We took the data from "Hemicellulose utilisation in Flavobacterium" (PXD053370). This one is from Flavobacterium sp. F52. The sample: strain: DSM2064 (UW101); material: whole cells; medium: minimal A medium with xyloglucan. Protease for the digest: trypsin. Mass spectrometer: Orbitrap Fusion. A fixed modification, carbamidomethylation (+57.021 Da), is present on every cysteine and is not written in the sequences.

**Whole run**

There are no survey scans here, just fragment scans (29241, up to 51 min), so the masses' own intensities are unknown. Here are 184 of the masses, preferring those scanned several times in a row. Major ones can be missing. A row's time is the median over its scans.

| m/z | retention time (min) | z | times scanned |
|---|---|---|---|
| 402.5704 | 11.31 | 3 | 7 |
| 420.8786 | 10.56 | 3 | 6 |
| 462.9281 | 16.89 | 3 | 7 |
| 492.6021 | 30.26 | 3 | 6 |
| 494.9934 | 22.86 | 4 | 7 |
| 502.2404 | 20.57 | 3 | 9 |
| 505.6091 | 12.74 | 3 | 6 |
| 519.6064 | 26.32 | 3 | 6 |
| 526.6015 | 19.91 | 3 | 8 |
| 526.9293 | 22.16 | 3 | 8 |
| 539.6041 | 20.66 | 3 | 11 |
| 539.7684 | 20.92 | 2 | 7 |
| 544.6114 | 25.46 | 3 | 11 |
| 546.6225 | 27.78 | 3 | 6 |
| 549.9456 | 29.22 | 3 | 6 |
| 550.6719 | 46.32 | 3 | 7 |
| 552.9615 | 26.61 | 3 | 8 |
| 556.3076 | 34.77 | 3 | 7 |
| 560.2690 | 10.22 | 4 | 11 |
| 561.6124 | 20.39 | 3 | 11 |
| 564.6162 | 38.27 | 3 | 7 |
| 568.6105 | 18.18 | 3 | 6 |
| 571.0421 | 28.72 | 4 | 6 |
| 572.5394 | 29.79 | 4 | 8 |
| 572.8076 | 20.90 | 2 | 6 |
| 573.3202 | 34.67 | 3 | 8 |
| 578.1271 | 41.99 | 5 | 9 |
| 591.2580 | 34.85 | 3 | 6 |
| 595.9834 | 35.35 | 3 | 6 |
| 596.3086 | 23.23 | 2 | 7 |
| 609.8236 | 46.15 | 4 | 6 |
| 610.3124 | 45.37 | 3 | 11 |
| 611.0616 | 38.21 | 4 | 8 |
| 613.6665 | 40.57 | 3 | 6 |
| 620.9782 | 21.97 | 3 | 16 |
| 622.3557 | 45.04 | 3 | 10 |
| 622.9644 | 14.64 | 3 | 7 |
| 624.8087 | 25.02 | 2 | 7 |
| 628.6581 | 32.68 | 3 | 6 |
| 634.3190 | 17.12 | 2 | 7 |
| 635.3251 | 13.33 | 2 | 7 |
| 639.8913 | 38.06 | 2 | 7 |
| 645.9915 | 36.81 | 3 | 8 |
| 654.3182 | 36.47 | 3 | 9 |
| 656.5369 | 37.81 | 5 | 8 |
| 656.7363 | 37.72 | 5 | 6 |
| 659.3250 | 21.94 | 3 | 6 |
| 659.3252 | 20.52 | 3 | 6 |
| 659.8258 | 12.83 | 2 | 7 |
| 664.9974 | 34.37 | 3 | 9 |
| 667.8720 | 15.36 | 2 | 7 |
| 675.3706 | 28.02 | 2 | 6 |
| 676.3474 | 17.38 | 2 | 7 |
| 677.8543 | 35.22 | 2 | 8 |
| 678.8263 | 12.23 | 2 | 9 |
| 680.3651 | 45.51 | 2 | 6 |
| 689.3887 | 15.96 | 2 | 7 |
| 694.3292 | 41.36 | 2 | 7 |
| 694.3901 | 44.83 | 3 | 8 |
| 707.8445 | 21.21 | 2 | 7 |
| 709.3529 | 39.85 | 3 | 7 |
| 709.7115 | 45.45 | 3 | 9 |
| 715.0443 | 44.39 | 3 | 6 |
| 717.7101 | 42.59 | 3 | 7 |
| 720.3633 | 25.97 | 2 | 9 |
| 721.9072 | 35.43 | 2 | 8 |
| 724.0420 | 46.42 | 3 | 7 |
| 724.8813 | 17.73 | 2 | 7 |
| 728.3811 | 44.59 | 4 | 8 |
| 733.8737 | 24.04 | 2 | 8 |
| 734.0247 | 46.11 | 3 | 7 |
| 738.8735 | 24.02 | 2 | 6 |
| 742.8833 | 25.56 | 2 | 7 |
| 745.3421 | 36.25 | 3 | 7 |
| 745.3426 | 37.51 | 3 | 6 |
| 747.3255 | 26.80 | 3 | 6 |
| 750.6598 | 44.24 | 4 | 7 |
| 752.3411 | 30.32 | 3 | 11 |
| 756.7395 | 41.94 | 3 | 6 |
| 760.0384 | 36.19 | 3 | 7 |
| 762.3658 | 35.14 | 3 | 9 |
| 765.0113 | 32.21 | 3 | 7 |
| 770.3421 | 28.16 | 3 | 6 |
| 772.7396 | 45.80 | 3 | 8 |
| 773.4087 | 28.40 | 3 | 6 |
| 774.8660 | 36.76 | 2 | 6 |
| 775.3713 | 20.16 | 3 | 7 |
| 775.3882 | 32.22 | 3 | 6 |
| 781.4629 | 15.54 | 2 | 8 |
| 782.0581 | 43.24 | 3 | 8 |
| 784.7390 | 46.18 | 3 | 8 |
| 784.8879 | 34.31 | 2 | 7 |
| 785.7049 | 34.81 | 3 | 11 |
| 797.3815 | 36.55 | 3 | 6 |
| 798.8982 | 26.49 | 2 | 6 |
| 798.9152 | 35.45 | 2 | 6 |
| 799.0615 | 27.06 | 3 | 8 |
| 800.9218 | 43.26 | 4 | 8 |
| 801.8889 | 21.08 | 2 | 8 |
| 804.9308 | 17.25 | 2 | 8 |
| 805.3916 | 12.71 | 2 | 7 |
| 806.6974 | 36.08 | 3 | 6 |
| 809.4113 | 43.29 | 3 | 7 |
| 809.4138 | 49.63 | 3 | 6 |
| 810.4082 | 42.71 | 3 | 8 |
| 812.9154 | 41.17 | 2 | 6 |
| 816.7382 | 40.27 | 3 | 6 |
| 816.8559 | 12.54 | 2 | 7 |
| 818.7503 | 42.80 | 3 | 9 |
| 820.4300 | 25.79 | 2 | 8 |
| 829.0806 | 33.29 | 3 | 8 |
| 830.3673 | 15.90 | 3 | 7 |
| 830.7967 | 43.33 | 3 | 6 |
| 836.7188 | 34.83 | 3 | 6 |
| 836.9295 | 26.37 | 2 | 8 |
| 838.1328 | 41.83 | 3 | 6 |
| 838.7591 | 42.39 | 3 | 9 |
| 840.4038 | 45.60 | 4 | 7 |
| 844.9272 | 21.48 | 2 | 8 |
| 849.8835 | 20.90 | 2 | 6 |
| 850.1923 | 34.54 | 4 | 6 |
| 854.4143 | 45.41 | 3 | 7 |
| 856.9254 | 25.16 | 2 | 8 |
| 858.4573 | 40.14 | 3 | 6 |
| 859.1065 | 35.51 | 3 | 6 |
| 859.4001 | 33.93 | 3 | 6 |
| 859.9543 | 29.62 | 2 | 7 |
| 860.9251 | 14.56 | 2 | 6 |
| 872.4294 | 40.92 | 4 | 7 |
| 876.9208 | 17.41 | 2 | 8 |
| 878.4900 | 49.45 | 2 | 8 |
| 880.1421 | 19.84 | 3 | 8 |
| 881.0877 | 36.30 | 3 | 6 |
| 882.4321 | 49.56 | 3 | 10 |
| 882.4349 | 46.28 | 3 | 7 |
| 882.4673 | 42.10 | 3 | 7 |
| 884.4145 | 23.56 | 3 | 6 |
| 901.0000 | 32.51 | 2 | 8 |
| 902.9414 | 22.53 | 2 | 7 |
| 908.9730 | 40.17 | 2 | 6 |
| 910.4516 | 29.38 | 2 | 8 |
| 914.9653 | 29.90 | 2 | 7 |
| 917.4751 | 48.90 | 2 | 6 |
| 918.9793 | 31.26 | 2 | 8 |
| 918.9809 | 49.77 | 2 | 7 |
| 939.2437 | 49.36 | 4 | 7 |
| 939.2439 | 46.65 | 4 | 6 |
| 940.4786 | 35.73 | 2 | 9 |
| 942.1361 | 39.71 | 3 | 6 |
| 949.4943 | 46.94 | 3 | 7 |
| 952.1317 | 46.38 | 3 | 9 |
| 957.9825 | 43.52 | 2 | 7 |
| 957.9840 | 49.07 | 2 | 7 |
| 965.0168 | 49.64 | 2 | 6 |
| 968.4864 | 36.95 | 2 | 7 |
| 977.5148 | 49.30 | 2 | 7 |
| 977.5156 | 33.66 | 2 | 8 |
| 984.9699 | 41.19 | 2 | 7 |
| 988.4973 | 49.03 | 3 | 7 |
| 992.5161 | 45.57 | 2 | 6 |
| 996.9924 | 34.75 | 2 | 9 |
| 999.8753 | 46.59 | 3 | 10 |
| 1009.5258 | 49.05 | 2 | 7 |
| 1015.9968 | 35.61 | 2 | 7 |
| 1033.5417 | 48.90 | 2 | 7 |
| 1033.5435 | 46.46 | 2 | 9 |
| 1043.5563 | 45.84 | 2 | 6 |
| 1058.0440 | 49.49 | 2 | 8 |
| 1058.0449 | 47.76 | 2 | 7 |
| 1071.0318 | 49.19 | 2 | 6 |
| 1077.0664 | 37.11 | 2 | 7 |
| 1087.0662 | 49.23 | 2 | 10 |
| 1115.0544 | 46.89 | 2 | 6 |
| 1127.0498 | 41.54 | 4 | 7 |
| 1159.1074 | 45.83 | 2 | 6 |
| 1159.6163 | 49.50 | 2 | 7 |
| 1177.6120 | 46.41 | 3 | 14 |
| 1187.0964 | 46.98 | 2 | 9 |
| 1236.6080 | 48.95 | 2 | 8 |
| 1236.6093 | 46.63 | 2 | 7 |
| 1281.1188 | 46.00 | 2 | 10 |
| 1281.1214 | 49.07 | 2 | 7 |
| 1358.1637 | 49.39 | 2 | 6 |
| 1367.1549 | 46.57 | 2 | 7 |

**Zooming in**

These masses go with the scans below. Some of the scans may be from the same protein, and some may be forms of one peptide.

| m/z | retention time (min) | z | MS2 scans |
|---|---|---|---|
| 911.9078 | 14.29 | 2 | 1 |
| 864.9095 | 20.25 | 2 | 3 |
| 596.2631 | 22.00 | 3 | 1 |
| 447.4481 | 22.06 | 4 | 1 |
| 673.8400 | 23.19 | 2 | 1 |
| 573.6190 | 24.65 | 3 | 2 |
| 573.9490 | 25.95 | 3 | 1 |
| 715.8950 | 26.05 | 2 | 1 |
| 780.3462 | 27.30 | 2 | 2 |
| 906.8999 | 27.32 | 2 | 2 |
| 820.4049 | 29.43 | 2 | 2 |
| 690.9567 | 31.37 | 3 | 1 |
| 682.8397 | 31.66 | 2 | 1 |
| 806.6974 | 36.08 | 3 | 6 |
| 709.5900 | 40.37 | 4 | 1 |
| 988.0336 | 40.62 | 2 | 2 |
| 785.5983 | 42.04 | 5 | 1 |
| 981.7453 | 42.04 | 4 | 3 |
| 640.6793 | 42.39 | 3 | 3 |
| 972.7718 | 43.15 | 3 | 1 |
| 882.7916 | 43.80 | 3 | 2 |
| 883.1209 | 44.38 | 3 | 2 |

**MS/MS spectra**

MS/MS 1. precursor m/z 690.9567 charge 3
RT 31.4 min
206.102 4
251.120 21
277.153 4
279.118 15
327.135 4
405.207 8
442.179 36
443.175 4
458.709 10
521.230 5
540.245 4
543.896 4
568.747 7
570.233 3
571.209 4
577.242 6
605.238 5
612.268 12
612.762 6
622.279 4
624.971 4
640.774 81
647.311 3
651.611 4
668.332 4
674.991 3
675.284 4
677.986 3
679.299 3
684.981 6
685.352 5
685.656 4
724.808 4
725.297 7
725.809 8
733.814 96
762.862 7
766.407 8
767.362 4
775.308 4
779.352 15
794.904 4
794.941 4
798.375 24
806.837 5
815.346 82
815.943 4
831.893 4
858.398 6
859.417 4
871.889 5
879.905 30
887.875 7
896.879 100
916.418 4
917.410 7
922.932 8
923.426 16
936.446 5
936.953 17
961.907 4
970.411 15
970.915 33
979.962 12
Assigned peaks: {"a2": 251.120, "b2": 279.118, "int. YY": 327.135, "y3": 405.207, "b3": 442.179, "y8²⁺": 458.709, "y9²⁺": 540.245, "y10²⁺": 568.747, "int. YYWG": 570.233, "b4": 605.238, "y11²⁺": 612.268, "y12²⁺": 640.774, "y6-NH3": 675.284, "y13-H2O²⁺": 724.808, "y13-NH3²⁺": 725.297, "b12²⁺": 725.809, "y13²⁺": 733.814, "y7": 779.352, "y14-NH3²⁺": 806.837, "y14²⁺": 815.346, "y15-H2O²⁺": 887.875, "y15²⁺": 896.879, "y8": 916.418, "y16-NH3²⁺": 961.907, "y16²⁺": 970.411, "y16²⁺ M+1": 970.915}
Best match: MFYYWGSGYHSATDTER 99%

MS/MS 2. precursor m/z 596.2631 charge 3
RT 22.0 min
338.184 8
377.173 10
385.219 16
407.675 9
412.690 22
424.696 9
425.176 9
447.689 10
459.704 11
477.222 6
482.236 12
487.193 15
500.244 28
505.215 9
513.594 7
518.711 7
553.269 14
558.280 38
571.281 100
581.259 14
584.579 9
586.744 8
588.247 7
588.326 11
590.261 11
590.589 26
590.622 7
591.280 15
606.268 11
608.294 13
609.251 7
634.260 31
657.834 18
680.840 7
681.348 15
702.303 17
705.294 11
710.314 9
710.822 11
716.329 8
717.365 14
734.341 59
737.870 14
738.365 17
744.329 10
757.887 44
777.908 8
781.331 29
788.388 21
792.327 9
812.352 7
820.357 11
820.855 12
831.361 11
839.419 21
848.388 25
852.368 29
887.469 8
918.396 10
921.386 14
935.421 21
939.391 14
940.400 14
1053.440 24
Assigned peaks: {"y3": 385.219, "y7²⁺": 424.696, "int. ADHT": 425.176, "y8-NH3²⁺": 459.704, "a4": 477.222, "y4-H2O": 482.236, "int. GYHE": 487.193, "y4": 500.244, "b4": 505.215, "b9-NH3²⁺": 518.711, "y5-H2O": 553.269, "y5": 571.281, "parent-H2O³⁺": 590.261, "parent-NH3³⁺": 590.589, "a5": 606.268, "b5": 634.260, "y12²⁺": 710.314, "y6-H2O": 716.329, "y6": 734.341, "b6": 781.331, "y14²⁺": 820.357, "y14²⁺ M+1": 820.855, "y7-NH3": 831.361, "y7": 848.388, "b7": 852.368, "y8-NH3": 918.396, "b8-H2O": 921.386, "y8": 935.421, "b8": 939.391, "b8 M+1": 940.400, "b9": 1053.440}
Best match: FGYHEFASNYADHTK 99%

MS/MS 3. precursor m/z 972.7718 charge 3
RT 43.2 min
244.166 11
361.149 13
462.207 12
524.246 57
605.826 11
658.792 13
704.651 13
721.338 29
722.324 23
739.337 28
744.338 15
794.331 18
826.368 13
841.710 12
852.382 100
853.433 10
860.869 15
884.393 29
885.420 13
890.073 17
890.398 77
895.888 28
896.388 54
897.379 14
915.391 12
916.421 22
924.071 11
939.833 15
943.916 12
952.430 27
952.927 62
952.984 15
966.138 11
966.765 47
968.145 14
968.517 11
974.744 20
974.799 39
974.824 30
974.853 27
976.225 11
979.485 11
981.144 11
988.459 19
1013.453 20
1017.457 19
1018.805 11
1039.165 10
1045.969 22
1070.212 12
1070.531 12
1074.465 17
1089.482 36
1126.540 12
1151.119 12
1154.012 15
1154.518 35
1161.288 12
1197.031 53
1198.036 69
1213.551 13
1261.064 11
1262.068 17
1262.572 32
Assigned peaks: {"y2": 244.166, "b4": 524.246, "b6": 739.337, "b7": 826.368, "y15²⁺": 852.382, "b16²⁺": 895.888, "b16²⁺ M+1": 896.388, "y16²⁺": 916.421, "b17-NH3²⁺": 943.916, "b17²⁺": 952.430, "parent-H2O³⁺": 966.765, "y18²⁺": 988.459, "y9": 1013.453, "y19²⁺": 1045.969, "b19²⁺": 1074.465, "y20²⁺": 1089.482, "y10": 1126.540, "y22²⁺": 1197.031, "b11": 1213.551, "y23²⁺": 1261.064}
Best match: FTFQSQSN[Deamidated]GSKPMDYALEDFFGSSPK 90%

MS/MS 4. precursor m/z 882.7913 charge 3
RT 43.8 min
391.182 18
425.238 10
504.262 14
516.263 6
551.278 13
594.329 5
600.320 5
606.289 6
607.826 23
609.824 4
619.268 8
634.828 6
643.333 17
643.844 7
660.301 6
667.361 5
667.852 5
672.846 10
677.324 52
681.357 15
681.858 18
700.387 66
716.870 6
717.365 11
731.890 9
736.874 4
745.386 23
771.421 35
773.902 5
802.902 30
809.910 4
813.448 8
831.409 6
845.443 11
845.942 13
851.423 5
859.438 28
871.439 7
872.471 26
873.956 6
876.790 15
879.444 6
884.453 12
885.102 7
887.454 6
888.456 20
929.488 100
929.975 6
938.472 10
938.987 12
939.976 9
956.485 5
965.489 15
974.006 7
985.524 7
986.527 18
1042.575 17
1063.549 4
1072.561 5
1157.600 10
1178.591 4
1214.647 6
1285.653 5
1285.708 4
Assigned peaks: {"y3": 391.182, "int. PIVD": 425.238, "y4": 504.262, "b10²⁺": 551.278, "b5": 606.289, "b11²⁺": 607.826, "y12-NH3²⁺": 634.828, "y12²⁺": 643.333, "b6-NH3": 660.301, "b12-NH3²⁺": 672.846, "b6": 677.324, "b12²⁺": 681.357, "b12²⁺ M+1": 681.858, "y6": 700.387, "y13²⁺": 716.870, "b13-NH3²⁺": 736.874, "b13²⁺": 745.386, "y7": 771.421, "b14²⁺": 802.902, "b15²⁺": 859.438, "y16-H2O²⁺": 871.439, "y8": 872.471, "parent-H2O³⁺": 876.790, "b16-NH3²⁺": 879.444, "b8": 887.454, "y9": 929.488, "b17-NH3²⁺": 929.975, "b17²⁺": 938.472, "b18-NH3²⁺": 965.489, "b18²⁺": 974.006, "y18²⁺": 985.524, "b9": 986.527, "y10": 1042.575, "b20-NH3²⁺": 1063.549, "y11": 1157.600, "b11": 1214.647, "y12": 1285.653}
Best match: YKENAAPIVDLFQDLGTAPVIDEK 99%

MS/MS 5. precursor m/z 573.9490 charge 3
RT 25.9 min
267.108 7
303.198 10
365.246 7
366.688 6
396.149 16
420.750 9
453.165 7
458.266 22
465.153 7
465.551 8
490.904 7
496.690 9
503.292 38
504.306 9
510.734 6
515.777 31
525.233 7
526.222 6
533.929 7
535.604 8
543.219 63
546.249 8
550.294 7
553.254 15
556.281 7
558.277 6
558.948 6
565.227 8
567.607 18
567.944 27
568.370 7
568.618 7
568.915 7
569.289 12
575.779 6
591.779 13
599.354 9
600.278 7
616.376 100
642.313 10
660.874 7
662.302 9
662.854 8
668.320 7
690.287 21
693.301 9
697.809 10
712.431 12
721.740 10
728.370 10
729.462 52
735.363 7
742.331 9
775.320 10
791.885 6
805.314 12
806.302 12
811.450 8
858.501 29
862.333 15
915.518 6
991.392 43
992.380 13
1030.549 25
Assigned peaks: {"b2": 267.108, "b3": 396.149, "y7-H2O²⁺": 420.750, "y8²⁺": 458.266, "y4": 503.292, "y9²⁺": 515.777, "b4": 543.219, "parent-H2O³⁺": 567.944, "y5-NH3": 599.354, "y5": 616.376, "y11²⁺": 662.854, "b5": 690.287, "y6-NH3": 712.431, "y6": 729.462, "y13²⁺": 791.885, "b6": 805.314, "y7": 858.501, "b7": 862.333, "y8": 915.518, "y9": 1030.549}
Best match: HEEFFN[Deamidated]GEILNNKK 99%

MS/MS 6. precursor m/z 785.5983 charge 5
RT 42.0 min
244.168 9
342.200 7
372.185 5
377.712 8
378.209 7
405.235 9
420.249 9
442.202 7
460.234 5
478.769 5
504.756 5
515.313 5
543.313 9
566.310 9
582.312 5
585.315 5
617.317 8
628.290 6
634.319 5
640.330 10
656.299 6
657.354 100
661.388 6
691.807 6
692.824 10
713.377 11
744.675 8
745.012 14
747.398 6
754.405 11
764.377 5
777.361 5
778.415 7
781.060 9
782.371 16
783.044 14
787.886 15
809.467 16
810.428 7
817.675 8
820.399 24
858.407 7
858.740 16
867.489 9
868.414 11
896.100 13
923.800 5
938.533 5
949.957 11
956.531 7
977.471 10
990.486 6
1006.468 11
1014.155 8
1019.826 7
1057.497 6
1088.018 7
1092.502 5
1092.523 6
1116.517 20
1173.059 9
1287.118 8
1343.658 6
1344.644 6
Assigned peaks: {"y2": 244.168, "int. LDL": 342.200, "b7²⁺": 377.712, "b5": 543.313, "y5": 634.319, "b6-NH3": 640.330, "b6": 657.354, "y18³⁺": 744.675, "y18³⁺ M+1": 745.012, "y6": 747.398, "b7": 754.405, "y19³⁺": 782.371, "y21³⁺": 858.407, "y21³⁺ M+1": 858.740, "b8": 867.489, "y22³⁺": 896.100, "b9": 938.533, "y16²⁺": 1006.468, "y27³⁺": 1019.826, "y17²⁺": 1088.018, "y18²⁺": 1116.517, "y19²⁺": 1173.059, "y21²⁺": 1287.118, "y22²⁺": 1343.658}
Best match: KDVSINPLAGSGVLDLIGYNYAHQTFEHHLENFPK 90%

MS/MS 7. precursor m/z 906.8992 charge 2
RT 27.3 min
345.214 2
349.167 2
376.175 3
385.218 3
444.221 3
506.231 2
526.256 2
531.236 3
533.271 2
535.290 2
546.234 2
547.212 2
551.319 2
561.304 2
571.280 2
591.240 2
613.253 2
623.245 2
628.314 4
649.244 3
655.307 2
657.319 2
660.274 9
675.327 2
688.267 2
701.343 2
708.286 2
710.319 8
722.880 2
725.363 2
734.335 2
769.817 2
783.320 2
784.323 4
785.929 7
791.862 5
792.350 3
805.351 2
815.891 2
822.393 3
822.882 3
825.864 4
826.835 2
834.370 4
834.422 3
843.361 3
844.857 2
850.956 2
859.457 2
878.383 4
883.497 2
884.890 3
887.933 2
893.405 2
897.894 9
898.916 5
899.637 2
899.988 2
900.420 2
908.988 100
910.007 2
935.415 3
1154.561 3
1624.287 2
Compared with scan 2, this peptide measures about 26.02 Da heavier. Shared peaks include scan 2's y3, y5, y6, y8 and y12²⁺. Moved by the same mass: scan 2's b4 to 531.236, b5 to 660.274, b7 to 878.383.
Assigned peaks: {"y3": 385.218, "b4": 531.236, "y5": 571.280, "b10-NH3²⁺": 613.253, "b5": 660.274, "y12²⁺": 710.319, "y6": 734.335, "b13²⁺": 783.320, "y13²⁺": 791.862, "b7": 878.383, "parent-H2O²⁺": 897.894, "y8": 935.415}
Best match: [Delta:H(2)C(2)]-FGYHEFASNYADHTK 70%

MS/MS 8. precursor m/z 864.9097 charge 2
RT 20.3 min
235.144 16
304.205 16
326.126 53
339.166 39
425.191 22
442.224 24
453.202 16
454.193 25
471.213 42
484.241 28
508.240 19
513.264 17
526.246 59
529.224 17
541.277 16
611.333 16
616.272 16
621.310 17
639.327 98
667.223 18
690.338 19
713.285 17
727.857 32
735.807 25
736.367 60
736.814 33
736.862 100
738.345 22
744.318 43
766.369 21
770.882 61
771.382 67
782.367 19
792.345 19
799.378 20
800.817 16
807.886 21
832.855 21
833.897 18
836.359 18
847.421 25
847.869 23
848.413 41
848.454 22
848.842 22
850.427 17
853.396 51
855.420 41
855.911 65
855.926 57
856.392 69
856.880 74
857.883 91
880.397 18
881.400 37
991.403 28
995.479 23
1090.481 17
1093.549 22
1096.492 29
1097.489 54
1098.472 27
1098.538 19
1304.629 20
Assigned peaks: {"b3": 326.126, "b4": 425.191, "b5-H2O": 508.240, "b5": 526.246, "a6": 611.333, "b6-H2O": 621.310, "b6": 639.327, "y13²⁺": 770.882, "y13²⁺ M+1": 771.382, "y14²⁺": 799.378, "parent-H2O²⁺": 855.911, "parent-NH3²⁺": 856.392, "y9": 1090.481, "y11": 1304.629}
Best match: MGHVTIVNENMQEAR 90%

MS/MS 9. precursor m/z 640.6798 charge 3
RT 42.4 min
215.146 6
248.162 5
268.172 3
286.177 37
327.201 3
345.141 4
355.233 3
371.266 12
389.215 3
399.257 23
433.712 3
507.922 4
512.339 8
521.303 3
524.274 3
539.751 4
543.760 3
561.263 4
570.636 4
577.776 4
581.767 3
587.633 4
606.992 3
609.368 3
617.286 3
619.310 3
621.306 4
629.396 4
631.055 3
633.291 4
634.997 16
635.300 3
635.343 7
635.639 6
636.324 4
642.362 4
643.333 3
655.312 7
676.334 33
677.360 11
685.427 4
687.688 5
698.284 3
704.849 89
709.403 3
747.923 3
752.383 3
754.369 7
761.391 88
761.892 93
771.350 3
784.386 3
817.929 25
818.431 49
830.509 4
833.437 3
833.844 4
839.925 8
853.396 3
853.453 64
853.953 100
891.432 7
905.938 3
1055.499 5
Assigned peaks: {"y2": 248.162, "b3": 286.177, "int. AIIG": 355.233, "a4": 371.266, "b4": 399.257, "b5": 512.339, "y4": 524.274, "y10-NH3²⁺": 619.310, "parent-NH3³⁺": 634.997, "y5": 655.312, "y11²⁺": 676.334, "y12²⁺": 704.849, "y13-H2O²⁺": 752.383, "y6": 754.369, "y13²⁺": 761.391, "y13²⁺ M+1": 761.892, "y14²⁺": 817.929, "y14²⁺ M+1": 818.431, "y15²⁺": 853.453, "y15²⁺ M+1": 853.953, "y7": 891.432}
Best match: TLAIIGPSLYHVMFETK 99%

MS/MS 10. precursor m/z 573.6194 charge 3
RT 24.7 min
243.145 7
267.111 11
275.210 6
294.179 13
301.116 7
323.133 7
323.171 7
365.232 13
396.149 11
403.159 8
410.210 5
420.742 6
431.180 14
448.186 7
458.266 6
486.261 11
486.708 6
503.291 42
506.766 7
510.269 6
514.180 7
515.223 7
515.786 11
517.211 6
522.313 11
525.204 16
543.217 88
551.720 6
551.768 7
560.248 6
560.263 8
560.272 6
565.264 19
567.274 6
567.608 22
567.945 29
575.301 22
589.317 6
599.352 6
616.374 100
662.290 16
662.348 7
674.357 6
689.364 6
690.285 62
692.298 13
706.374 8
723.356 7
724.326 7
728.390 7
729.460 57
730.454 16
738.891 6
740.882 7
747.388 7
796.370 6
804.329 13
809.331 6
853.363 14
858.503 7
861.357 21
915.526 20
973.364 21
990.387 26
Compared with scan 5, the neutral mass is about 0.99 Da lighter. Recurring here: that scan's b4, b5, y4, y5, y6, y7, y8 and y8²⁺. Moved by the same mass, divided by the ion's charge: that scan's b6 to 804.329, b7 to 861.357, y11²⁺ to 662.348.
Assigned peaks: {"int. NK": 243.145, "b2": 267.111, "y2": 275.210, "int. NGE": 301.116, "y6²⁺": 365.232, "b3": 396.149, "b7²⁺": 431.180, "y8²⁺": 458.266, "y4-NH3": 486.261, "y4": 503.291, "y9-NH3²⁺": 506.766, "a4": 515.223, "b4-H2O": 525.204, "b4": 543.217, "parent-H2O³⁺": 567.608, "parent-NH3³⁺": 567.945, "y5-NH3": 599.352, "y5": 616.374, "a5": 662.290, "y11²⁺": 662.348, "b5": 690.285, "y6": 729.460, "b6": 804.329, "y7": 858.503, "b7": 861.357, "y8": 915.526, "b8-NH3": 973.364, "b8": 990.387}
Best match: HEEFFNGEILNNKK 99%

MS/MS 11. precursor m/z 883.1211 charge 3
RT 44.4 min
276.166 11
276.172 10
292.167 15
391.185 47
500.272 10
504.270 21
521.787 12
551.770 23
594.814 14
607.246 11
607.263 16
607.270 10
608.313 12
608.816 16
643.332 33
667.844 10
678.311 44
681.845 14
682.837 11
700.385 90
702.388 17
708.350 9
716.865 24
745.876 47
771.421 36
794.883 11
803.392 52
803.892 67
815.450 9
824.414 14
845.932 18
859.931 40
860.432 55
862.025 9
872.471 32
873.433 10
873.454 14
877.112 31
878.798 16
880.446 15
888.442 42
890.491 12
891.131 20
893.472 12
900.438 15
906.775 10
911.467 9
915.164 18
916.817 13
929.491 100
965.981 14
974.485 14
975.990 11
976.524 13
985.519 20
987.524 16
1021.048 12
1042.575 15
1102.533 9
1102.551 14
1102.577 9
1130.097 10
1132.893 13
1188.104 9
Relative to scan 4, this peptide measures about 0.99 Da heavier. The peaks in common include scan 4's y6, y7, y8, y9, y10, y12²⁺, y13²⁺ and y18²⁺. Moved by the same mass, divided by the ion's charge: that scan's b5 to 607.270, b6 to 678.311, b8 to 888.442, b9 to 987.524, b10²⁺ to 551.770.
Assigned peaks: {"b2": 292.167, "y3": 391.185, "y4": 504.270, "y10²⁺": 521.787, "b10²⁺": 551.770, "b5": 607.270, "b11²⁺": 608.313, "b11²⁺ M+1": 608.816, "y12²⁺": 643.332, "b6": 678.311, "b12²⁺": 681.845, "y6": 700.385, "y13-NH3²⁺": 708.350, "y13²⁺": 716.865, "b13²⁺": 745.876, "y7": 771.421, "b14-NH3²⁺": 794.883, "b14²⁺": 803.392, "b14²⁺ M+1": 803.892, "b15²⁺": 859.931, "b15²⁺ M+1": 860.432, "y8": 872.471, "parent-H2O³⁺": 877.112, "y16²⁺": 880.446, "b8": 888.442, "y9-H2O": 911.467, "y9": 929.491, "b18-NH3²⁺": 965.981, "b18²⁺": 974.485, "y18-H2O²⁺": 976.524, "y18²⁺": 985.519, "b9": 987.524, "y19²⁺": 1021.048, "y10": 1042.575, "b10": 1102.533}
Best match: YKEN[Deamidated]AAPIVDLFQDLGTAPVIDEK 95%

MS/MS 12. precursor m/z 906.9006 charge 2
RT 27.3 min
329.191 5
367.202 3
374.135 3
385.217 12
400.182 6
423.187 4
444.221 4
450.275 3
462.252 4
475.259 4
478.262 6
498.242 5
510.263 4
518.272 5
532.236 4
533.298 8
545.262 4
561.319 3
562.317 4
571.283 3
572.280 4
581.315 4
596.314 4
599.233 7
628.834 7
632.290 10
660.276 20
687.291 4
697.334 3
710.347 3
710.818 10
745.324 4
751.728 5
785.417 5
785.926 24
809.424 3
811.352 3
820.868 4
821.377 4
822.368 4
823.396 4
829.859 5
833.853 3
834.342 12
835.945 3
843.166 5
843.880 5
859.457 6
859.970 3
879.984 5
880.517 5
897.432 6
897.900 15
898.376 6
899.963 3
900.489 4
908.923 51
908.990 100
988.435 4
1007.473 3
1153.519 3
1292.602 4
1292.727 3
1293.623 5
Assigned peaks: {"y3-H2O": 367.202, "y3": 385.217, "y5": 571.283, "b5": 660.276, "y14-H2O²⁺": 811.352, "b14²⁺": 833.853, "parent-H2O²⁺": 897.900, "parent-NH3²⁺": 898.376, "y9-H2O": 988.435, "y10": 1153.519}
Best match: [Delta:H(2)C(2)]-FGYHEFASNYADHTK 25%

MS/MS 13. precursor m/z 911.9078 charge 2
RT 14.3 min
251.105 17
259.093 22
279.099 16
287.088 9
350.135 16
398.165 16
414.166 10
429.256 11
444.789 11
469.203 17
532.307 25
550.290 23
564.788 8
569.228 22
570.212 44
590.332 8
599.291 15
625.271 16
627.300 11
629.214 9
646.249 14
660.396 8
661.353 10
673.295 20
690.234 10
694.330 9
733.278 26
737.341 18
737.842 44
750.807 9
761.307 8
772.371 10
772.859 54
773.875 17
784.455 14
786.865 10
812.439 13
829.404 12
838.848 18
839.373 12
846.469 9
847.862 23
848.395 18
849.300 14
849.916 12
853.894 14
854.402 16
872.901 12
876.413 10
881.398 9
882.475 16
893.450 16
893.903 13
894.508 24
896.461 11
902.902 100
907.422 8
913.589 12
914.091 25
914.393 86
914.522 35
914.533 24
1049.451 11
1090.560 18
Assigned peaks: {"a2": 251.105, "b2": 279.099, "b3": 350.135, "y4": 532.307, "b5": 570.212, "y10²⁺": 627.300, "b11²⁺": 646.249, "y5": 660.396, "b6": 733.278, "y12²⁺": 737.341, "y13²⁺": 772.859, "b14²⁺": 838.848, "y7": 846.469, "y14²⁺": 854.402, "parent-H2O²⁺": 902.902}
Best match: DYAYGYDEEGKKQEK 99%

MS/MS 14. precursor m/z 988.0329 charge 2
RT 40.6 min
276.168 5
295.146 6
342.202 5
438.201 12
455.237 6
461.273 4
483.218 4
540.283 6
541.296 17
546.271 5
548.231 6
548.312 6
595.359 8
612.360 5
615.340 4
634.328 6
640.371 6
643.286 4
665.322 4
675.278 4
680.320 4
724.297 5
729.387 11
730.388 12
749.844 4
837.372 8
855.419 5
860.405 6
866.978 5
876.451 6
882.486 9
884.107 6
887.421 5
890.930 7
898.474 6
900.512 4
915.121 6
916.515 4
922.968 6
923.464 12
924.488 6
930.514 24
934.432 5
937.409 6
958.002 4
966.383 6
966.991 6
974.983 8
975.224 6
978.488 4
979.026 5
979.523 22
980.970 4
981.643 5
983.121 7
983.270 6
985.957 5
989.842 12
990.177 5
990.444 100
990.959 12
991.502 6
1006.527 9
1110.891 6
Assigned peaks: {"y2": 276.168, "b5": 541.296, "y5": 615.340, "b6": 640.371, "y6": 729.387, "b8-NH3": 898.474, "parent-H2O²⁺": 979.026, "parent-NH3²⁺": 979.523}
Best match: KPVSEVFQAFINPEITR 90%

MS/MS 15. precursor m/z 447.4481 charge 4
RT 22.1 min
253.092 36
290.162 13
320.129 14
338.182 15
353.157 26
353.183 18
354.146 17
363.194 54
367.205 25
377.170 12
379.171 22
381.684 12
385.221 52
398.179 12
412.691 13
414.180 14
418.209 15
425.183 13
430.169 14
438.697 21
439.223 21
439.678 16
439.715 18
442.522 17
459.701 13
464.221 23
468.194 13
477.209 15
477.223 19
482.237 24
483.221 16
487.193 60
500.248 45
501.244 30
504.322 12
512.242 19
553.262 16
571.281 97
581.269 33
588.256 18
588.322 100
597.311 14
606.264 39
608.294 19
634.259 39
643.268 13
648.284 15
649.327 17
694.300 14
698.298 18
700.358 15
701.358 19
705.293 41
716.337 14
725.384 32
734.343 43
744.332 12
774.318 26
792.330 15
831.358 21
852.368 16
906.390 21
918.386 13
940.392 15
The same neutral mass as scan 2, at another charge and at about the same time. The peaks in common include that scan's b5, b7, y3, y4, y5 and y6.
Assigned peaks: {"y3-H2O": 367.205, "y3": 385.221, "int. HEF": 414.180, "int. YHE": 430.169, "y8-NH3²⁺": 459.701, "y4-H2O": 482.237, "y4-NH3": 483.221, "int. GYHE": 487.193, "y4": 500.248, "y5-H2O": 553.262, "y5": 571.281, "a5": 606.264, "b5": 634.259, "y6-H2O": 716.337, "y6": 734.343, "y7-NH3": 831.358, "b7": 852.368, "y8-NH3": 918.386}
Best match: FGYHEFASNYADHTK 90%

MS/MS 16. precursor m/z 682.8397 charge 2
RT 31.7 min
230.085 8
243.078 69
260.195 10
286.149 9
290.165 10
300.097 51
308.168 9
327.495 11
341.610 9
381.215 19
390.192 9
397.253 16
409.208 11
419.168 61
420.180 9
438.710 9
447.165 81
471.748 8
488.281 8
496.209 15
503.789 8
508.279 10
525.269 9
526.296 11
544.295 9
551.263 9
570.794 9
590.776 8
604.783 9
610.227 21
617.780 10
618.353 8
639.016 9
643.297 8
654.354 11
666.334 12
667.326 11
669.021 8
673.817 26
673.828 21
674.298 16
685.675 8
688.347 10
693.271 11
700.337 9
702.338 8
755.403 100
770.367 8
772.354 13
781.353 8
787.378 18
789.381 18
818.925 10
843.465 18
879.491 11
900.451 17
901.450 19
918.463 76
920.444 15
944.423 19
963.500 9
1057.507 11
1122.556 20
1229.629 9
Assigned peaks: {"b3": 308.168, "y5": 666.334, "parent-H2O²⁺": 673.828, "y6": 781.353, "y7": 944.423, "y8": 1057.507}
Best match: HGLIYDAAYWR 90%

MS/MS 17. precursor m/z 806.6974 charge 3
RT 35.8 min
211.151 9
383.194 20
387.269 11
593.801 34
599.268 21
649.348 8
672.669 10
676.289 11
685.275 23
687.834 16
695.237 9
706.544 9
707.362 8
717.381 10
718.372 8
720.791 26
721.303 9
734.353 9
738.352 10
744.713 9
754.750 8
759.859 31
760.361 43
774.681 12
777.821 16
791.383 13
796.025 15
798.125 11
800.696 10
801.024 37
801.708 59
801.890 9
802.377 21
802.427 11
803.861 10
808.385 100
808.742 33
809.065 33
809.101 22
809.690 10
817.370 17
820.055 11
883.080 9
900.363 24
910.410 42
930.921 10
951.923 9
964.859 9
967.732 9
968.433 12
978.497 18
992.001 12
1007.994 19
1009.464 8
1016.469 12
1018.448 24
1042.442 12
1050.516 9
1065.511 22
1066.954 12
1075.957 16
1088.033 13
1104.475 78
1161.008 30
Assigned peaks: no ion series assigned
Best match: no confident match

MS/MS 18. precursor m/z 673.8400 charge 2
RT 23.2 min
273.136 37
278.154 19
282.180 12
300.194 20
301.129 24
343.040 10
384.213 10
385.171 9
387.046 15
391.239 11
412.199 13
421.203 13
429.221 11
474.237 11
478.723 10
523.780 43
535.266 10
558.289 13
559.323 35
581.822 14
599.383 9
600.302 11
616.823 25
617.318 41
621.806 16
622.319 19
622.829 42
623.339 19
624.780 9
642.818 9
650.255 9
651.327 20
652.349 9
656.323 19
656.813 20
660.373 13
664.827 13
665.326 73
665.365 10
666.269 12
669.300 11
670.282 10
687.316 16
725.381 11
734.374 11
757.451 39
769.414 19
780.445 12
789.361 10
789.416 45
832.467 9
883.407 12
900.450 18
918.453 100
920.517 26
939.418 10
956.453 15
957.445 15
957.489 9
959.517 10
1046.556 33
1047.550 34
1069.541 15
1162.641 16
Assigned peaks: {"a2": 273.136, "y2": 278.154, "int. PAL": 282.180, "b2": 301.129, "y3": 391.239, "b3-NH3": 412.199, "b3": 429.221, "b8²⁺": 478.723, "y9²⁺": 523.780, "b9²⁺": 535.266, "y5": 559.323, "y10²⁺": 616.823, "y6": 660.373, "parent-H2O²⁺": 664.827, "parent-NH3²⁺": 665.326, "b5-H2O": 669.300, "b5-NH3": 670.282, "b5": 687.316, "y7": 789.416, "y8-H2O": 900.450, "y8": 918.453, "b8-NH3": 939.418, "b8": 956.453, "y9": 1046.556, "b9": 1069.541}
Best match: NWKEETPALMK 99%

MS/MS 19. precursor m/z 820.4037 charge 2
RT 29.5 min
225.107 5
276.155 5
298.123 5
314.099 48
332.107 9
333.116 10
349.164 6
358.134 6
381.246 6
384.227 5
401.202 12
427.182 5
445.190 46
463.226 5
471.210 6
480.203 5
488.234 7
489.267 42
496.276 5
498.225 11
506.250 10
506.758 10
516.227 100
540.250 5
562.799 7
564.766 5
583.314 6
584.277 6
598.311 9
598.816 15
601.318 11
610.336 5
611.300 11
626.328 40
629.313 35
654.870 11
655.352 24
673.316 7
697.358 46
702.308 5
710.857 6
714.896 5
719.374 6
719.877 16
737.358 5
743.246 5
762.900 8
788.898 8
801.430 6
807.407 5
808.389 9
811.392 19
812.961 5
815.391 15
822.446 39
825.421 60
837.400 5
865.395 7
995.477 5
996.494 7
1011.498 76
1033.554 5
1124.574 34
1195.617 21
Assigned peaks: {"y2": 276.155, "b3-H2O": 314.099, "b3": 332.107, "int. SELA": 401.202, "b4-H2O": 427.182, "b4": 445.190, "a5": 488.234, "y4": 489.267, "b5-H2O": 498.225, "y8²⁺": 506.250, "b5": 516.227, "y9²⁺": 562.799, "y10²⁺": 598.311, "a6": 601.318, "b6-H2O": 611.300, "y5": 626.328, "b6": 629.313, "y11²⁺": 654.870, "y6": 697.358, "y12-NH3²⁺": 710.857, "y12²⁺": 719.374, "y13²⁺": 762.900, "y7-H2O": 807.407, "y7-NH3": 808.389, "parent-H2O²⁺": 811.392, "b7": 815.391, "y7": 825.421, "b9-H2O": 996.494, "y8": 1011.498, "y9": 1124.574, "y10": 1195.617}
Best match: DSELALWQAHNVEK 99%

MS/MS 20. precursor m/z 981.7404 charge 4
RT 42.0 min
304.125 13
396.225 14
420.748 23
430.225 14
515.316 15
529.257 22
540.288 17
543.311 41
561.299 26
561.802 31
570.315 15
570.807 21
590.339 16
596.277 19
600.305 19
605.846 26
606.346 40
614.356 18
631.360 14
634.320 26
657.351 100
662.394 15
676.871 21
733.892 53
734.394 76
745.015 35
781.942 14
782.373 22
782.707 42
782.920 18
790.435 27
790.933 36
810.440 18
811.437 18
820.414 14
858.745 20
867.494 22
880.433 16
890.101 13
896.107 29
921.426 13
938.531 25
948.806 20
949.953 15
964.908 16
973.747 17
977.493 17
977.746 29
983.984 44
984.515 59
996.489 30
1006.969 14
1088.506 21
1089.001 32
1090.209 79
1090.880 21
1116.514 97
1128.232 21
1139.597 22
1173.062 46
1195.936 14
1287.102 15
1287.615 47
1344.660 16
Same neutral mass as scan 6, at another charge and at about the same time. Shared peaks include that scan's b8, b9, y5, y18²⁺, y19²⁺, y19³⁺, y21²⁺ and y22³⁺.
Assigned peaks: {"int. NPLA": 396.225, "b4": 430.225, "a5": 515.316, "b5": 543.311, "b12-H2O²⁺": 561.299, "b12-NH3²⁺": 561.802, "b12²⁺": 570.315, "y5": 634.320, "b6": 657.351, "b15²⁺": 733.892, "b15²⁺ M+1": 734.394, "y19³⁺": 782.373, "y19³⁺ M+1": 782.707, "b16²⁺": 790.435, "b16²⁺ M+1": 790.933, "b8": 867.494, "y22³⁺": 896.107, "b9": 938.531, "parent-NH3⁴⁺": 977.493, "parent-NH3⁴⁺ M+1": 977.746, "y18²⁺": 1116.514, "b12": 1139.597, "y19²⁺": 1173.062, "y21²⁺": 1287.102}
Best match: KDVSINPLAGSGVLDLIGYNYAHQTFEHHLENFPK 90%

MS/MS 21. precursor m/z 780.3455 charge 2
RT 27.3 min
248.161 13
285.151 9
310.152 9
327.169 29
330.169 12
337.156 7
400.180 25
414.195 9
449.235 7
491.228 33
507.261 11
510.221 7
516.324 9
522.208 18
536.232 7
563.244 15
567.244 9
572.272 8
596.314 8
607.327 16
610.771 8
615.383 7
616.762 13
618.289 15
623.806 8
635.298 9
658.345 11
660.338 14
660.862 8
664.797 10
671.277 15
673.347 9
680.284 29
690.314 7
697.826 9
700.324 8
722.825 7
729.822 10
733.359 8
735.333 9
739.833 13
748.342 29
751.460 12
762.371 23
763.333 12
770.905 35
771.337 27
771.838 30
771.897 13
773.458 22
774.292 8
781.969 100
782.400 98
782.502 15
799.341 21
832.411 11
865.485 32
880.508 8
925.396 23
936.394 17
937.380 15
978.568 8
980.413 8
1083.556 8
Assigned peaks: {"y2": 248.161, "b3": 330.169, "y4": 510.221, "y5": 567.244, "y11-H2O²⁺": 671.277, "y11²⁺": 680.284, "y12-CH4SO²⁺": 697.826, "y12²⁺": 729.822, "y7-CH4SO": 735.333, "parent-H2O²⁺": 771.337, "parent-NH3²⁺": 771.838, "y7": 799.341, "y8": 936.394}
Best match: TVEFFHTMGM[Oxidation]DTK 95%

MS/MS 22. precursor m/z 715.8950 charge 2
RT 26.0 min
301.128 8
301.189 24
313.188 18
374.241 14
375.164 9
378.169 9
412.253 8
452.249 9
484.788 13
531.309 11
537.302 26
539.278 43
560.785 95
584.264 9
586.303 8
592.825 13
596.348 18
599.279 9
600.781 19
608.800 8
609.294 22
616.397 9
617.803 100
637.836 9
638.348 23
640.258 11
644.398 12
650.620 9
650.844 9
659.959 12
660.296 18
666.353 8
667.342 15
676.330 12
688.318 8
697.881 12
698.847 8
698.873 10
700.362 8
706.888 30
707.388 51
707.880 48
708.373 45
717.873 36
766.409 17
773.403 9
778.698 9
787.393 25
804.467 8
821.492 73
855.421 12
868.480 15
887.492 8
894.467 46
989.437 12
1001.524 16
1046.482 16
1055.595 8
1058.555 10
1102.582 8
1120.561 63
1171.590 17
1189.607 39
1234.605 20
Assigned peaks: {"y3": 374.241, "b4-H2O": 412.253, "b5": 531.309, "y4": 537.302, "b10²⁺": 586.303, "a6": 616.397, "b6": 644.398, "y5": 700.362, "parent-H2O²⁺": 706.888, "parent-NH3²⁺": 707.388, "y6": 787.393, "y8": 1001.524, "y9": 1102.582, "b10": 1171.590, "y10": 1189.607}
Best match: KLSTTLSYYNIK 99%
Apparently also in the isolation window: VVNPEQQVSASFK (2+), giving b3 313.188, y4 452.249, b5 539.278, y6 638.348, b6 667.342, y7 766.409, b8 894.467, y10 1120.561, y11 1234.605

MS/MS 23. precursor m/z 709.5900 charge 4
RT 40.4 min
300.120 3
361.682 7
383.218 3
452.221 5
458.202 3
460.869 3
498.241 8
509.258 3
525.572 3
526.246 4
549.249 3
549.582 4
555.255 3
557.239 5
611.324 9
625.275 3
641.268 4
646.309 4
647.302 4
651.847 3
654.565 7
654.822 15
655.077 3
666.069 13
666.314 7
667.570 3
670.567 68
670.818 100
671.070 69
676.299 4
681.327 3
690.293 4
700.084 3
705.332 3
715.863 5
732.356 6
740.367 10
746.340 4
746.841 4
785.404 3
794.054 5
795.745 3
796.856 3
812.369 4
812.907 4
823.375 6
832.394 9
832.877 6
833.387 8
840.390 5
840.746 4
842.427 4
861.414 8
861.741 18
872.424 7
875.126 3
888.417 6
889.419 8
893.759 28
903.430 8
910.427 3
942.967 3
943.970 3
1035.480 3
Assigned peaks: {"int. PSD": 300.120, "y6-H2O²⁺": 361.682, "y3": 383.218, "y7²⁺": 452.221, "y4": 498.241, "int. PSDWA": 557.239, "y5": 611.324, "y22⁴⁺": 646.309, "y23⁴⁺": 670.567, "y23⁴⁺ M+1": 670.818, "y23⁴⁺ M+2": 671.070, "parent-NH3⁴⁺": 705.332, "y12²⁺": 715.863, "y6": 740.367, "y20³⁺": 794.054, "y14²⁺": 812.907, "y21³⁺": 832.394, "y22³⁺": 861.414, "y22³⁺ M+1": 861.741, "y23³⁺": 893.759, "y7": 903.430, "b17²⁺": 910.427, "y16²⁺": 942.967}
Best match: GVPSDWATHM[Oxidation]IGHELTALYEIDHAR 99%

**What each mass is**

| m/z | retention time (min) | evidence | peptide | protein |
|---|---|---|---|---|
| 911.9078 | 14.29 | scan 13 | DYAYGYDEEGKKQEK | - |
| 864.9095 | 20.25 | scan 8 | MGHVTIVNENMQEAR | - |
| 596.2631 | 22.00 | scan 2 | FGYHEFASNYADHTK | - |
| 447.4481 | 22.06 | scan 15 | FGYHEFASNYADHTK | - |
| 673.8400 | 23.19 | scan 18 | NWKEETPALMK | - |
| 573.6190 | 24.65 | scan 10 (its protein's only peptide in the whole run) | HEEFFNGEILNNKK | ABC-2 type transport system ATP-binding protein (A0ABY0LBV8) (rests on one peptide) |
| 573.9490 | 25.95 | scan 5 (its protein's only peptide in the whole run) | HEEFFN[Deamidated]GEILNNKK | ABC-2 type transport system ATP-binding protein (A0ABY0LBV8) (rests on one peptide) |
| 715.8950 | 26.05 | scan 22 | KLSTTLSYYNIK | - |
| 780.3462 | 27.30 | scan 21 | TVEFFHTMGM[Oxidation]DTK | Iron-containing alcohol dehydrogenase (A0A444W0Q6) |
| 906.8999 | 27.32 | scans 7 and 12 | [Delta:H(2)C(2)]-FGYHEFASNYADHTK (uncertain) | - |
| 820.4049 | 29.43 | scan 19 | DSELALWQAHNVEK | - |
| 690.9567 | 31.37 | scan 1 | MFYYWGSGYHSATDTER | - |
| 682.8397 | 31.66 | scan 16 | HGLIYDAAYWR | - |
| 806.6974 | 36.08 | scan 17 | unlabelled | - |
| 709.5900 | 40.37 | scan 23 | GVPSDWATHM[Oxidation]IGHELTALYEIDHAR | Iron-containing alcohol dehydrogenase (A0A444W0Q6) |
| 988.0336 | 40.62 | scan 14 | KPVSEVFQAFINPEITR | - |
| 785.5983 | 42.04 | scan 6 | KDVSINPLAGSGVLDLIGYNYAHQTFEHHLENFPK | - |
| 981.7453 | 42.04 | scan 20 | KDVSINPLAGSGVLDLIGYNYAHQTFEHHLENFPK | - |
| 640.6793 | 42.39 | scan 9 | TLAIIGPSLYHVMFETK | Iron-containing alcohol dehydrogenase (A0A444W0Q6) |
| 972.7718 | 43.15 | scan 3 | FTFQSQSN[Deamidated]GSKPMDYALEDFFGSSPK | - |
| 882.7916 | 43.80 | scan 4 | YKENAAPIVDLFQDLGTAPVIDEK | - |
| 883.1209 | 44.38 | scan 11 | YKEN[Deamidated]AAPIVDLFQDLGTAPVIDEK | - |

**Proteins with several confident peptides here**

- Scans 9, 21 and 23: 3 peptides of Iron-containing alcohol dehydrogenase (NU08_1747, A0A444W0Q6, Flavobacterium anhuiense). These scans cover residues 257-298 and 327-339 of its 385 residues.